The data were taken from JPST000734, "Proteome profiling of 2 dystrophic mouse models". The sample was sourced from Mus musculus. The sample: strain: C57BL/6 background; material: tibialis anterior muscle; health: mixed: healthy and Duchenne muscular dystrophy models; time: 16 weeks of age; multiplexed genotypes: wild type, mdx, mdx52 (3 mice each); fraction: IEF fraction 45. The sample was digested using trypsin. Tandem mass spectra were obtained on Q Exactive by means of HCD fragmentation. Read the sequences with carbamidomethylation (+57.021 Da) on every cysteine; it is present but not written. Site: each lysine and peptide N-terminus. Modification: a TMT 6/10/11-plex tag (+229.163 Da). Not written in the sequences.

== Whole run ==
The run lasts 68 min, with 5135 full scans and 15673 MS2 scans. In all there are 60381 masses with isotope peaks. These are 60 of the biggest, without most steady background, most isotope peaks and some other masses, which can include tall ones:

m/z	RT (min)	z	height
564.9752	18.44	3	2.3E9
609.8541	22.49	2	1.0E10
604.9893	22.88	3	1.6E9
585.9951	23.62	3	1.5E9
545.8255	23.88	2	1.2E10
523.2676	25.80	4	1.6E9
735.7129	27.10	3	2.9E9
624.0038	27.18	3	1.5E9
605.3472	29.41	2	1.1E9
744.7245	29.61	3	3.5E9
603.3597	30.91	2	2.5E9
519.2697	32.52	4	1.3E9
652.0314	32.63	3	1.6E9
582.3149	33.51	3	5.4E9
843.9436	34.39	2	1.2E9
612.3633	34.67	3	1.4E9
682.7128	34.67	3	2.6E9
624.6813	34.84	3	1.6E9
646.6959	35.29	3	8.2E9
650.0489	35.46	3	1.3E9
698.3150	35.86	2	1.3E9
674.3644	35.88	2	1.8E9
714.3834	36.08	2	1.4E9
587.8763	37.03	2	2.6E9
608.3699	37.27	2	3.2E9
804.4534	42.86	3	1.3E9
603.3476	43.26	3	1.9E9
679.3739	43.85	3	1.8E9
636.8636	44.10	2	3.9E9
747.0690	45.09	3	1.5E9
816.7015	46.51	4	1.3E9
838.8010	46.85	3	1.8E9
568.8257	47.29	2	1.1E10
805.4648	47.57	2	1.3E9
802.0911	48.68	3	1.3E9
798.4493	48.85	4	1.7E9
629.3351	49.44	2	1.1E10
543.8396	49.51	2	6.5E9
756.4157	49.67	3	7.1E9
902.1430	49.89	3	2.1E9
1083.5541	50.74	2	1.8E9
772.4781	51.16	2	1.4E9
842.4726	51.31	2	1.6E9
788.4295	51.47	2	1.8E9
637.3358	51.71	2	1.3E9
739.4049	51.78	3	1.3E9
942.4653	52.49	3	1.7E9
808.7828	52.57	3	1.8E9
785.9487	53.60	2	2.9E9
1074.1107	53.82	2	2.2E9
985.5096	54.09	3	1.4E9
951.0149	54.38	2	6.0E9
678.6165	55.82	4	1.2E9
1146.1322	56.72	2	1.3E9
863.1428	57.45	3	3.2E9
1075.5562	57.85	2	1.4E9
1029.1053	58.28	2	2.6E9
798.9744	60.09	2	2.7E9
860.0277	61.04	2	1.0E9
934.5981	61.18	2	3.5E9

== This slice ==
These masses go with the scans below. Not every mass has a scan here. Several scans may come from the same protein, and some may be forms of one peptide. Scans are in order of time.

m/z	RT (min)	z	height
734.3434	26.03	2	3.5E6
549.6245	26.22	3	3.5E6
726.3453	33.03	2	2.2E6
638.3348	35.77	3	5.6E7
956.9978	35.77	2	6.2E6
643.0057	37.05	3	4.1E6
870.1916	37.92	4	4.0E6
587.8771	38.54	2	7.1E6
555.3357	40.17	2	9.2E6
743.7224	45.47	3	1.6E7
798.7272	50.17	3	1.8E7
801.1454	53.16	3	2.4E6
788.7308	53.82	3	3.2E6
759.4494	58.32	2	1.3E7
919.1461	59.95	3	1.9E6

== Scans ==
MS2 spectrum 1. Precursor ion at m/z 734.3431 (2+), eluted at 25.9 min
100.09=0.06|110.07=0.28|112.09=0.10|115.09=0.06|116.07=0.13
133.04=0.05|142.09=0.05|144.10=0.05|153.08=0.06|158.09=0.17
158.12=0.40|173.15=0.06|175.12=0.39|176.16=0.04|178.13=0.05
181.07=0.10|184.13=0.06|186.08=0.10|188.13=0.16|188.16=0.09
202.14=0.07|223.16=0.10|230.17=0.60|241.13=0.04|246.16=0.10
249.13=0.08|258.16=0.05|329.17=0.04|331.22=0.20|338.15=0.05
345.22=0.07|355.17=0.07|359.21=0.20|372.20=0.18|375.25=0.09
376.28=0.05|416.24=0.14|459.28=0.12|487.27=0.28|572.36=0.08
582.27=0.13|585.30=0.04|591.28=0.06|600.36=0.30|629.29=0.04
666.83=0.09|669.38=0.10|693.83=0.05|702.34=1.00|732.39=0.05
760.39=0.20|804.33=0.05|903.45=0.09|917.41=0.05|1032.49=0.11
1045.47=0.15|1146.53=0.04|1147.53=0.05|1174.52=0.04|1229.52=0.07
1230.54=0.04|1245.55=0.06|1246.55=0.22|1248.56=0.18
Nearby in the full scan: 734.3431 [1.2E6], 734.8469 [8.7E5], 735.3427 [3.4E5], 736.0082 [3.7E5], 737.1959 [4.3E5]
Plausible peptides:
* EGALCE[+14.0157]ENM[+15.9949]R	strong, 85%
* EGALCEE[+14.0157]NM[+15.9949]R	very weak, 5%
Localization is not certain.
Peaks accounted for, taking the likeliest candidate: 175.12 y1, 359.21 b1, 416.24 b2, 487.27 b3, 600.36 b4, 760.39 b5, 903.45 b6, 1032.49 b7, 1146.53 b8, 158.09 y1-NH3, 258.16 y2-CH4SO, 372.20 y3-CH4SO, 804.33 y6-CH4SO, 917.41 y7-CH4SO, 1045.47 y9-CH4SO, 331.22 a1, 459.28 a3, 572.36 a4, 732.39 a5, 702.34 precursor-CH4SO++, 112.09 imm. R-NH3, 133.04 imm. C(cam), 230.17 tag ion, 1147.53 b8 13C

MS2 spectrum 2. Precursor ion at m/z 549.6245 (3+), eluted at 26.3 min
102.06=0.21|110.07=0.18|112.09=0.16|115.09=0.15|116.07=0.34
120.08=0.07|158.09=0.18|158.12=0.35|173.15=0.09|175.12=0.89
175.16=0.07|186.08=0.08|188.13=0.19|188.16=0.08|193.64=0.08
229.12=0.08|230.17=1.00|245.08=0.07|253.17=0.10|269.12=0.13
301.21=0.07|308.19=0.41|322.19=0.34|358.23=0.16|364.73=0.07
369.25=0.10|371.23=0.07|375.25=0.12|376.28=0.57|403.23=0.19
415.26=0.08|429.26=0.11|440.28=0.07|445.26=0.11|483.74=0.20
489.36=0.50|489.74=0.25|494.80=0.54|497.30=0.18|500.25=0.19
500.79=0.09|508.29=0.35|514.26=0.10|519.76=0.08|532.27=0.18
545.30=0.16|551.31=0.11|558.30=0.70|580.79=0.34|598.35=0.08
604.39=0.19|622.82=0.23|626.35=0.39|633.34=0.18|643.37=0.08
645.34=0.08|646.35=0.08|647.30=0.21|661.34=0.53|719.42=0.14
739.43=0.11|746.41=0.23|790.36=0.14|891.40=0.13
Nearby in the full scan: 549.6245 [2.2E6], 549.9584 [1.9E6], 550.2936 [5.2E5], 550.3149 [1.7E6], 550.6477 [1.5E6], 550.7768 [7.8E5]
Plausible peptides:
* RAGELTE[+14.0157]DEVER	strong, 90%
Peaks accounted for: 175.12 y1, 403.23 y3, 532.27 y4, 647.30 y5, 790.36 y6, 891.40 y7, 193.64 b1++, 643.37 b4, 322.19 b4++, 429.26 b6++, 500.79 b7++, 558.30 b8++, 622.82 b9++, 158.09 y1-NH3, 514.26 y4-H2O, 440.28 b2-NH3, 497.30 b3-NH3, 626.35 b4-NH3, 739.43 b5-NH3, 102.06 imm. E, 112.09 imm. R-NH3, 230.17 tag ion

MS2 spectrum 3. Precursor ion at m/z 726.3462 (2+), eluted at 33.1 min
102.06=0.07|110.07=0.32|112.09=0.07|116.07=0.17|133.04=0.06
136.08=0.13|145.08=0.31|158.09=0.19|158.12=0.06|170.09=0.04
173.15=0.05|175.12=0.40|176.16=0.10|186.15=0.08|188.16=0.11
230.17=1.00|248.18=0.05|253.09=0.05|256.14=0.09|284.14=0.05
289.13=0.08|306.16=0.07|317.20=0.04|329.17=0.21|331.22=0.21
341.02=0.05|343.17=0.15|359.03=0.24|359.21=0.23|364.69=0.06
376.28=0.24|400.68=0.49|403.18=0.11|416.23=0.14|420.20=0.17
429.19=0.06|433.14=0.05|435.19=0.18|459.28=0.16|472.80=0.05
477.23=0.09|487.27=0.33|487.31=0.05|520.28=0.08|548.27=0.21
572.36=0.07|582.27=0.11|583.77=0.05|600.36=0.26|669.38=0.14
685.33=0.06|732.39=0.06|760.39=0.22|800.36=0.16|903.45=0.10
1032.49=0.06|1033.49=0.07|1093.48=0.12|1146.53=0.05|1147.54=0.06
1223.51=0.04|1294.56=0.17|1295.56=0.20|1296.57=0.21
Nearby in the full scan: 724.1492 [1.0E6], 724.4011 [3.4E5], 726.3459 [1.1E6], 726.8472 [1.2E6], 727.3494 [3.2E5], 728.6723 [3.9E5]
Relative to scan 1, the neutral mass is about 15.99 Da lighter. The peaks in common include that scan's b2, b3, b4, b5, b6, b7, b8 and y1.
Plausible peptides:
* EGALCE[+14.0157]ENMR	moderate, 80%
* EGALCEE[+14.0157]NMR	very weak, 5%
Localization is not certain.
Peaks accounted for, taking the likeliest candidate: 175.12 y1, 306.16 y2, 420.20 y3, 1093.48 y9, 359.21 b1, 416.23 b2, 487.27 b3, 600.36 b4, 760.39 b5, 903.45 b6, 1032.49 b7, 1146.53 b8, 158.09 y1-NH3, 289.13 y2-NH3, 403.18 y3-NH3, 331.22 a1, 459.28 a3, 572.36 a4, 732.39 a5, 433.14 int(CE[+14.0157]E), 102.06 imm. E, 112.09 imm. R-NH3, 133.04 imm. C(cam), 230.17 tag ion, 1033.49 b7 13C, 1147.54 b8 13C

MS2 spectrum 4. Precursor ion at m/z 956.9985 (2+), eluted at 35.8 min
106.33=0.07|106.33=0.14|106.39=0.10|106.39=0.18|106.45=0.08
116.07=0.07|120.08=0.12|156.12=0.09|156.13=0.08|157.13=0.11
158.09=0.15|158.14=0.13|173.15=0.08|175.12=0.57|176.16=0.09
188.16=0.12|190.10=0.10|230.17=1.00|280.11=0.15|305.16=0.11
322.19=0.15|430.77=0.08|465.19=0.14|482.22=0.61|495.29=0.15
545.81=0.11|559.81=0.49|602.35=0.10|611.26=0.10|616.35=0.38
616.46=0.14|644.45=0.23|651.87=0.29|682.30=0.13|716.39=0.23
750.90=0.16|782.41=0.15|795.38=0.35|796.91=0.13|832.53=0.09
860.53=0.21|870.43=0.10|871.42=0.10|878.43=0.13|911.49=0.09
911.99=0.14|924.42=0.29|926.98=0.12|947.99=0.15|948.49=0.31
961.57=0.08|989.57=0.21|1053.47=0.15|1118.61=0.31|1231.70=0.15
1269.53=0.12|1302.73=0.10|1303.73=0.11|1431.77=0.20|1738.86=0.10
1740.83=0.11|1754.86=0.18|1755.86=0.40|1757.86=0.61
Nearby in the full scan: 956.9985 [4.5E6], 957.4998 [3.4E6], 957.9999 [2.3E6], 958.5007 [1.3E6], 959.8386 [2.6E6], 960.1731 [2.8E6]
Plausible peptides:
* GKSEEELAECFR	very strong, 99%
Peaks accounted for: 175.12 y1, 322.19 y2, 482.22 y3, 611.26 y4, 682.30 y5, 795.38 y6, 924.42 y7, 1053.47 y8, 1269.53 y10, 644.45 b2, 860.53 b4, 989.57 b5, 1118.61 b6, 559.81 b6++, 1231.70 b7, 616.35 b7++, 1302.73 b8, 651.87 b8++, 1431.77 b9, 716.39 b9++, 158.09 y1-NH3, 305.16 y2-NH3, 465.19 y3-NH3, 616.46 a2, 832.53 a4, 961.57 a5, 947.99 precursor-H2O++, 948.49 precursor-NH3++, 120.08 imm. F, 230.17 tag ion, 1303.73 b8 13C

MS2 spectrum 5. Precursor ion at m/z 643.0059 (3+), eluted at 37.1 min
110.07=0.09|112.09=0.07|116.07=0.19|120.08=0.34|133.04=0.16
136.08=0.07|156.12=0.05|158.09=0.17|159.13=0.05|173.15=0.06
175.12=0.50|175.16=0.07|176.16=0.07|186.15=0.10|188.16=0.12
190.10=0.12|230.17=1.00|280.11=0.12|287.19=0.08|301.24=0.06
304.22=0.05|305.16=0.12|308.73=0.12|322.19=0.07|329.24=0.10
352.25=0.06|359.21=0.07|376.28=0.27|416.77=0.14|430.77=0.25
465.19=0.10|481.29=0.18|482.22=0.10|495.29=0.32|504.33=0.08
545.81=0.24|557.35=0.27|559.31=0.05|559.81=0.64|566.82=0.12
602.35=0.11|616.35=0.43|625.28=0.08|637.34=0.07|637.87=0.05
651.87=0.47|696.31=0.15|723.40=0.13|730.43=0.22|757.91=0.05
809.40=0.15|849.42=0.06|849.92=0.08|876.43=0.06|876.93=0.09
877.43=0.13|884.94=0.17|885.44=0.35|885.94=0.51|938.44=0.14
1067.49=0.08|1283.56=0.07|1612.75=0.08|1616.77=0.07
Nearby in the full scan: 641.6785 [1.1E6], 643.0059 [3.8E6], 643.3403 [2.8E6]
Against scan 4, the neutral mass is about 14.01 Da heavier. The peaks in common include that scan's b6++, b7++, b8++, y1, y2 and y3. Shifted by that mass, divided by the ion's charge: that scan's b9++ to 723.40, y4 to 625.28, y5 to 696.31, y6 to 809.40, y7 to 938.44.
Plausible peptides:
* GKSEEELAE[+14.0157]CFR	strong, 90%
Peaks accounted for: 175.12 y1, 322.19 y2, 482.22 y3, 625.28 y4, 696.31 y5, 809.40 y6, 938.44 y7, 1067.49 y8, 1283.56 y10, 287.19 b1, 430.77 b4++, 495.29 b5++, 559.81 b6++, 616.35 b7++, 651.87 b8++, 723.40 b9++, 158.09 y1-NH3, 305.16 y2-NH3, 465.19 y3-NH3, 112.09 imm. R-NH3, 120.08 imm. F, 133.04 imm. C(cam), 230.17 tag ion

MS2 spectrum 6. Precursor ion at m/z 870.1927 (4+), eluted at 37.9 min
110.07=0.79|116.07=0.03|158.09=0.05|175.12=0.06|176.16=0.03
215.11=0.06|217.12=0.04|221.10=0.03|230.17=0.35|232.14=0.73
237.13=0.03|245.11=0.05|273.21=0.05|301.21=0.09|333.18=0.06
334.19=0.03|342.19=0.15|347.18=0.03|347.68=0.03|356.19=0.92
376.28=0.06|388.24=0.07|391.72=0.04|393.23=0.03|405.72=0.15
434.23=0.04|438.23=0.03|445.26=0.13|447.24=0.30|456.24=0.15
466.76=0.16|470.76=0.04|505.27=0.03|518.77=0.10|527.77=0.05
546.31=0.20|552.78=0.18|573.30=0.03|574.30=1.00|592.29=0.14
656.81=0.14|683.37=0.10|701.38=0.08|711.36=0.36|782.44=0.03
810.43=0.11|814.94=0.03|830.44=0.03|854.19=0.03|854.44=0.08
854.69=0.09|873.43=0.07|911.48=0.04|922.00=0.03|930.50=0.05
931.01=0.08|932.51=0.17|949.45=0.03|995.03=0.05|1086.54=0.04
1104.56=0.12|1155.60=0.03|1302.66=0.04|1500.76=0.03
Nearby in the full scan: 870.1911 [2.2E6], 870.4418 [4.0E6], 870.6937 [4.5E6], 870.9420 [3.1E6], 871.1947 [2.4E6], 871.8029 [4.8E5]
Plausible peptides:
* ASGEHVTE[+14.0157]EEIESLM[+15.9949]KDGDKNNDGR	moderate, 75%
* ASGEHVTEE[+14.0157]EIESLM[+15.9949]KDGDKNNDGR	very weak, 10%
Localization is not certain.
Peaks accounted for, taking the likeliest candidate: 175.12 y1, 232.14 y2, 932.51 y6, 466.76 y6++, 1104.56 y8, 552.78 y8++, 301.21 b1, 388.24 b2, 445.26 b3, 574.30 b4, 711.36 b5, 356.19 b5++, 810.43 b6, 405.72 b6++, 911.48 b7, 456.24 b7++, 527.77 b8++, 592.29 b9++, 656.81 b10++, 158.09 y1-NH3, 215.11 y2-NH3, 347.18 b5-H2O++, 447.24 b7-H2O++, 518.77 b8-H2O++, 1500.76 b21-NH3++, 273.21 a1, 546.31 a4, 683.37 a5, 782.44 a6, 854.19 precursor-CH4SO++++, 217.12 int(TE[+14.0157]-CO), 237.13 int(HV), 245.11 int(TE[+14.0157]), 701.38 int(DKNN), 110.07 imm. H, 230.17 tag ion, 854.44 precursor-CH4SO++++ 13C, 854.69 precursor-CH4SO++++ 13C2

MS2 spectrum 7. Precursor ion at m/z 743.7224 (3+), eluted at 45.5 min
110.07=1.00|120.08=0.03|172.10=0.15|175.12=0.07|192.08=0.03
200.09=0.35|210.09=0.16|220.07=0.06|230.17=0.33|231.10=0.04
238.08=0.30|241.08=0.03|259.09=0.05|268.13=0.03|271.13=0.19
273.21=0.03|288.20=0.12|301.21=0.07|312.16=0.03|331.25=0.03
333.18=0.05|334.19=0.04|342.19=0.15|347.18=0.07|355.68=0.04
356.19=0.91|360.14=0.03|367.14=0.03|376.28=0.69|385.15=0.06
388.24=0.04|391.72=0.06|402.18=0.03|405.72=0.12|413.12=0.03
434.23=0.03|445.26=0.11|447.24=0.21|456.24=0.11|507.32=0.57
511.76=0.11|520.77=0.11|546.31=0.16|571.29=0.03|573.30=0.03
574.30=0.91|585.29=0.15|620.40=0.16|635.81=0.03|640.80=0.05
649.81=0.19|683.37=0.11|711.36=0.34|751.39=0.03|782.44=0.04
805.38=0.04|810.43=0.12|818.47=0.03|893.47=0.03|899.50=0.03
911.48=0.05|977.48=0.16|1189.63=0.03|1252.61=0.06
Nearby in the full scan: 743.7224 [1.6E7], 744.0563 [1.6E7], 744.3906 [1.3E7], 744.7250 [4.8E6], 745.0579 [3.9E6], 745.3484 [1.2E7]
Plausible peptides:
* ASGEHVTEEEIES[-18.0106]LMK	weak, 50%
* ASGEHVTEEEIE[-18.0106]SLMK	very weak, 20%
* ASGEHVTEEE[-18.0106]IESLMK	very weak, 15%
Localization is not certain.
Peaks accounted for, taking the likeliest candidate: 376.28 y1, 507.32 y2, 620.40 y3, 818.47 y5, 1189.63 y8, 301.21 b1, 388.24 b2, 445.26 b3, 574.30 b4, 711.36 b5, 356.19 b5++, 810.43 b6, 405.72 b6++, 911.48 b7, 456.24 b7++, 520.77 b8++, 585.29 b9++, 649.81 b10++, 805.38 b13++, 751.39 y11-NH3++, 347.18 b5-H2O++, 893.47 b7-H2O, 447.24 b7-H2O++, 511.76 b8-H2O++, 640.80 b10-H2O++, 273.21 a1, 546.31 a4, 683.37 a5, 782.44 a6, 231.10 int(TE), 241.08 int(EE-H2O), 259.09 int(EE), 312.16 int(IES[-18.0106]), 360.14 int(TEE), 110.07 imm. H, 230.17 tag ion

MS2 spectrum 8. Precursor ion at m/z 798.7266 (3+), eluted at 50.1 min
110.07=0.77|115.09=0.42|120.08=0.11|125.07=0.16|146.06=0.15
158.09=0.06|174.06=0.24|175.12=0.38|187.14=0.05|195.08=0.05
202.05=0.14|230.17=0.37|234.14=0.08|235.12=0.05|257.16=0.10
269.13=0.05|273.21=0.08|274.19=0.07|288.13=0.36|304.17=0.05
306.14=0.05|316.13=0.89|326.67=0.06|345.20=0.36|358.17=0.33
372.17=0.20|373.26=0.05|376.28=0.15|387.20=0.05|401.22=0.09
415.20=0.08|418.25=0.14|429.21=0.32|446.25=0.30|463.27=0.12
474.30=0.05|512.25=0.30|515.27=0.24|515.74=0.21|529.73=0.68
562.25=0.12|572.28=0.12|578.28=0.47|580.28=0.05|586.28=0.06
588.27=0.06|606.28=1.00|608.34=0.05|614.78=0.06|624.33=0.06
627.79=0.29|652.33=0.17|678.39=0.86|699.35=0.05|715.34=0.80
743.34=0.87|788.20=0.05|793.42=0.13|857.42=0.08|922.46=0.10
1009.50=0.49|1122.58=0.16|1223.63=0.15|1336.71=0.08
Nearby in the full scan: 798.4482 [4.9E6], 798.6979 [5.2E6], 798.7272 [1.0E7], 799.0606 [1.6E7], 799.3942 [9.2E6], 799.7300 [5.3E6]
Plausible peptides:
* DTCHPW[+31.9898]LTISEDGFTVVR	strong, 90%
Peaks accounted for: 175.12 y1, 274.19 y2, 373.26 y3, 474.30 y4, 678.39 y6, 793.42 y7, 922.46 y8, 1009.50 y9, 1122.58 y10, 1223.63 y11, 1336.71 y12, 345.20 b1, 446.25 b2, 606.28 b3, 743.34 b4, 372.17 b4++, 529.73 b6++, 586.28 b7++, 158.09 y1-NH3, 257.16 y2-NH3, 588.27 b3-H2O, 627.79 b8-H2O++, 418.25 a2, 578.28 a3, 715.34 a4, 235.12 int(HP), 288.13 int(PW[+31.9898]-CO), 306.14 int(GFT), 316.13 int(PW[+31.9898]), 429.21 int(PW[+31.9898]L), 110.07 imm. H, 120.08 imm. F, 230.17 tag ion

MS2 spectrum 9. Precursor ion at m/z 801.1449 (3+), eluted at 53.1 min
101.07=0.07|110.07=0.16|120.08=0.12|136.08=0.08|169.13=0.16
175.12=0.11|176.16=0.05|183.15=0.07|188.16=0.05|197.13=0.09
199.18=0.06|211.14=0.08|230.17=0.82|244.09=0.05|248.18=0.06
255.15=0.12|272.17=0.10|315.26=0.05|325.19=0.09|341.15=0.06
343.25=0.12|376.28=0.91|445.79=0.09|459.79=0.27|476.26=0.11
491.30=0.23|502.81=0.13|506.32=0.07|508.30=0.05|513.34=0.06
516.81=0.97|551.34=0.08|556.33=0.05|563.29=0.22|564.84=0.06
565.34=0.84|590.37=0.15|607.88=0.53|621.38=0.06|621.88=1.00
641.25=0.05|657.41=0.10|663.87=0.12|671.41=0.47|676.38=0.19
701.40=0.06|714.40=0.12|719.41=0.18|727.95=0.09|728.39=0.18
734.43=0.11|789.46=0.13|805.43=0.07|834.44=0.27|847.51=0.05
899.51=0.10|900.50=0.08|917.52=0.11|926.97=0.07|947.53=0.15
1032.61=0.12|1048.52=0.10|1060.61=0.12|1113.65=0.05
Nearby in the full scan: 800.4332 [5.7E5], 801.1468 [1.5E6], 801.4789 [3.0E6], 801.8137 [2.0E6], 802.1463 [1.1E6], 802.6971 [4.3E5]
Plausible peptides:
* TKTENPLVLIDEVDK	very strong, 99%
Peaks accounted for: 376.28 y1, 491.30 y2, 590.37 y3, 719.41 y4, 834.44 y5, 947.53 y6, 1060.61 y7, 459.79 b4++, 1032.61 b5, 516.81 b5++, 565.34 b6++, 621.88 b7++, 671.41 b8++, 727.95 b9++, 701.40 y4-H2O, 508.30 b5-NH3++, 556.33 b6-H2O++, 183.15 int(PL-CO), 211.14 int(PL), 244.09 int(EN), 325.19 int(NPL), 341.15 int(ENP), 230.17 tag ion

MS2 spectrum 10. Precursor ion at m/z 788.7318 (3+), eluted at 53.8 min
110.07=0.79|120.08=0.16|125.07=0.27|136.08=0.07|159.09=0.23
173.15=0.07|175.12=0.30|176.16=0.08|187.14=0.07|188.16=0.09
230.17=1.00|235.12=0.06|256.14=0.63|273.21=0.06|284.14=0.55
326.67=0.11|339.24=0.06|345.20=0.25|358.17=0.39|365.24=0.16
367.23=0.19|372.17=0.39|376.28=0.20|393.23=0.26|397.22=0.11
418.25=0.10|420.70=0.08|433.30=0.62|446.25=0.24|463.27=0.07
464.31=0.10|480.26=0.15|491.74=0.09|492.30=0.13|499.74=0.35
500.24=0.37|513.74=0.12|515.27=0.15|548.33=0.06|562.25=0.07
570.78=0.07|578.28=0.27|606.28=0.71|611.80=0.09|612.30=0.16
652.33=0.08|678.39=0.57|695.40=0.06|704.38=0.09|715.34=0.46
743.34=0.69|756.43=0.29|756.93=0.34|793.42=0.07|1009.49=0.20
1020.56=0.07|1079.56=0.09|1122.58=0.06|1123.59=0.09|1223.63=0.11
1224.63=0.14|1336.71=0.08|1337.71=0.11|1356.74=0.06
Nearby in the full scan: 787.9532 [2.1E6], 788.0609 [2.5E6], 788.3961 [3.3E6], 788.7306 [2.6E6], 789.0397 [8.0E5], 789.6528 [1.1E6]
Plausible peptides:
* DTCHPWLTISEDGFTVVR via the M+2 peak	very strong, 99%
Peaks accounted for: 175.12 y1, 678.39 y6, 793.42 y7, 1009.49 y9, 1122.58 y10, 1223.63 y11, 1336.71 y12, 345.20 b1, 446.25 b2, 606.28 b3, 743.34 b4, 372.17 b4++, 420.70 b5++, 513.74 b6++, 611.80 b8-H2O++, 418.25 a2, 578.28 a3, 715.34 a4, 397.22 int(PWL), 110.07 imm. H, 120.08 imm. F, 159.09 imm. W, 230.17 tag ion, 612.30 b8-H2O++ 13C, 1123.59 y10 13C, 1224.63 y11 13C, 1337.71 y12 13C

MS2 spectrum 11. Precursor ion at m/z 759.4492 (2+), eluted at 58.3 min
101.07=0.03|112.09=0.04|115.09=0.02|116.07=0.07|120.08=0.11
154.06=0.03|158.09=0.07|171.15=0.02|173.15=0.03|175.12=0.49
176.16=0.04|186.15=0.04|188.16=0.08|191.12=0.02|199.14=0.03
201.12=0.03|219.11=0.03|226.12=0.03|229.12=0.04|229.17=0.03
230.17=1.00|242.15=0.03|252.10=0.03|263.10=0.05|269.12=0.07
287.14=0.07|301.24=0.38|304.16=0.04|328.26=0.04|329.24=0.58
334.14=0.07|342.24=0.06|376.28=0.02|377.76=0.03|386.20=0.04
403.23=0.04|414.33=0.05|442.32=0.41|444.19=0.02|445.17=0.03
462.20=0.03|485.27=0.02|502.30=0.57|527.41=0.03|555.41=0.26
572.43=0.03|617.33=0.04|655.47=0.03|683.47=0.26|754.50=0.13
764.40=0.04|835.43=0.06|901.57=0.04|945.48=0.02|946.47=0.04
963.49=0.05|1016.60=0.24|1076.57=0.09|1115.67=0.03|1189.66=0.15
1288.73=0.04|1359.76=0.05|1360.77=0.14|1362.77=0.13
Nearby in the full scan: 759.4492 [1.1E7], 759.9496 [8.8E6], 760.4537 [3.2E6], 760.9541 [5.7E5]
Plausible peptides:
* VLLQAFDVVER	very strong, 99%
Peaks accounted for: 175.12 y1, 304.16 y2, 403.23 y3, 502.30 y4, 617.33 y5, 764.40 y6, 835.43 y7, 963.49 y8, 1076.57 y9, 1189.66 y10, 329.24 b1, 442.32 b2, 555.41 b3, 683.47 b4, 754.50 b5, 901.57 b6, 1016.60 b7, 1115.67 b8, 158.09 y1-NH3, 287.14 y2-NH3, 386.20 y3-NH3, 485.27 y4-NH3, 945.48 y8-H2O, 946.47 y8-NH3, 301.24 a1, 414.33 a2, 527.41 a3, 655.47 a4, 171.15 int(VV-CO), 191.12 int(AF-CO), 199.14 int(VV), 201.12 int(VE-CO), 219.11 int(AF), 229.12 int(VE), 242.15 int(LQ), 263.10 int(FD), 334.14 int(AFD), 462.20 int(QAFD), 101.07 imm. Q, 112.09 imm. R-NH3, 120.08 imm. F, 230.17 tag ion

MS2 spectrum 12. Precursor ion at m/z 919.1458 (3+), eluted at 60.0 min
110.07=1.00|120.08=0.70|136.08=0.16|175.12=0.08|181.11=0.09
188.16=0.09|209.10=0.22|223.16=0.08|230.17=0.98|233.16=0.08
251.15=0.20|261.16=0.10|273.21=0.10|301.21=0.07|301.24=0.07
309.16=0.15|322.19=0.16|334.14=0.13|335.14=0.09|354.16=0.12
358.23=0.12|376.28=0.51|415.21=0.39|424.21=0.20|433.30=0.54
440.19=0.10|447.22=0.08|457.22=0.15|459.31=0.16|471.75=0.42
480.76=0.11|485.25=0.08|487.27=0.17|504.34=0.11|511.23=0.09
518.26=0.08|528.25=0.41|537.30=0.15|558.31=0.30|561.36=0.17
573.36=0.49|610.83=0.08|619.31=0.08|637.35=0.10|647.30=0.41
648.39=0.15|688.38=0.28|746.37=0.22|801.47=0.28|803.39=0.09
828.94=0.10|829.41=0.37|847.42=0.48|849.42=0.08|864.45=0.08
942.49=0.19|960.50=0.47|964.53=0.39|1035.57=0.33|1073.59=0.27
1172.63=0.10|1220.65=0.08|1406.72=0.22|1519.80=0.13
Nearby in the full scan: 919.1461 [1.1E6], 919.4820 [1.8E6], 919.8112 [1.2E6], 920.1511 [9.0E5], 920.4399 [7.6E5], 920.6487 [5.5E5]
Plausible peptides:
* AGCEVTILFADLHAYLDNM[+15.9949]K	very strong, 99%
Peaks accounted for: 376.28 y1, 637.35 y3, 301.21 b1, 358.23 b2, 518.26 b3, 647.30 b4, 746.37 b5, 847.42 b6, 960.50 b7, 1073.59 b8, 1220.65 b9, 1406.72 b11, 1519.80 b12, 828.94 b13++, 864.45 b14++, 459.31 y2-CH4SO, 573.36 y3-CH4SO, 688.38 y4-CH4SO, 801.47 y5-CH4SO, 964.53 y6-CH4SO, 1035.57 y7-CH4SO, 1172.63 y8-CH4SO, 829.41 b6-H2O, 942.49 b7-H2O, 273.21 a1, 619.31 a4, 181.11 int(HA-CO), 209.10 int(HA), 223.16 int(LH-CO), 233.16 int(LF-CO), 251.15 int(LH), 261.16 int(LF), 322.19 int(LHA), 334.14 int(FAD), 447.22 int(LFAD), 485.25 int(LHAY), 110.07 imm. H, 120.08 imm. F, 136.08 imm. Y, 230.17 tag ion

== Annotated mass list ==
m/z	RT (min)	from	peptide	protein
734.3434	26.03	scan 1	EGALCE[+14.0157]ENM[+15.9949]R (site uncertain)	Eef2
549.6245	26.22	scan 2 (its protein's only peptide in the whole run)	RAGELTE[+14.0157]DEVER	Rps18 (rests on one peptide)
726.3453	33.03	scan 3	EGALCE[+14.0157]ENMR (site uncertain)	Eef2
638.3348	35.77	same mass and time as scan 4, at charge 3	GKSEEELAECFR	Tnnc2
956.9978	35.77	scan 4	GKSEEELAECFR	Tnnc2
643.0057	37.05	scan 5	GKSEEELAE[+14.0157]CFR	Tnnc2
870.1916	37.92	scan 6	ASGEHVTE[+14.0157]EEIESLM[+15.9949]KDGDKNNDGR (site uncertain)	Tnnc2
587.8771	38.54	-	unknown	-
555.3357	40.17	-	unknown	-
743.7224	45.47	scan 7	ASGEHVTEEEIES[-18.0106]LMK (site uncertain)	Tnnc2
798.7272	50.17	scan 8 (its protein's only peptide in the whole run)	DTCHPW[+31.9898]LTISEDGFTVVR	Fsd2 (rests on one peptide)
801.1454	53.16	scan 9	TKTENPLVLIDEVDK	Lonp1
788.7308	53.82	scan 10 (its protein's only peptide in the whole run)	DTCHPWLTISEDGFTVVR via the M+2 peak	Fsd2 (rests on one peptide)
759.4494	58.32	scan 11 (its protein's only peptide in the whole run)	VLLQAFDVVER	Tab1 (rests on one peptide)
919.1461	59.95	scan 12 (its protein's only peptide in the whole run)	AGCEVTILFADLHAYLDNM[+15.9949]K	Yars1 (rests on one peptide)

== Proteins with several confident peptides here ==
- Scans 4, 5, 6 and 7: 3 peptides of Troponin C, skeletal muscle (Tnnc2, P20801). These scans cover residues 90-101 and 122-146 of its 160 residues.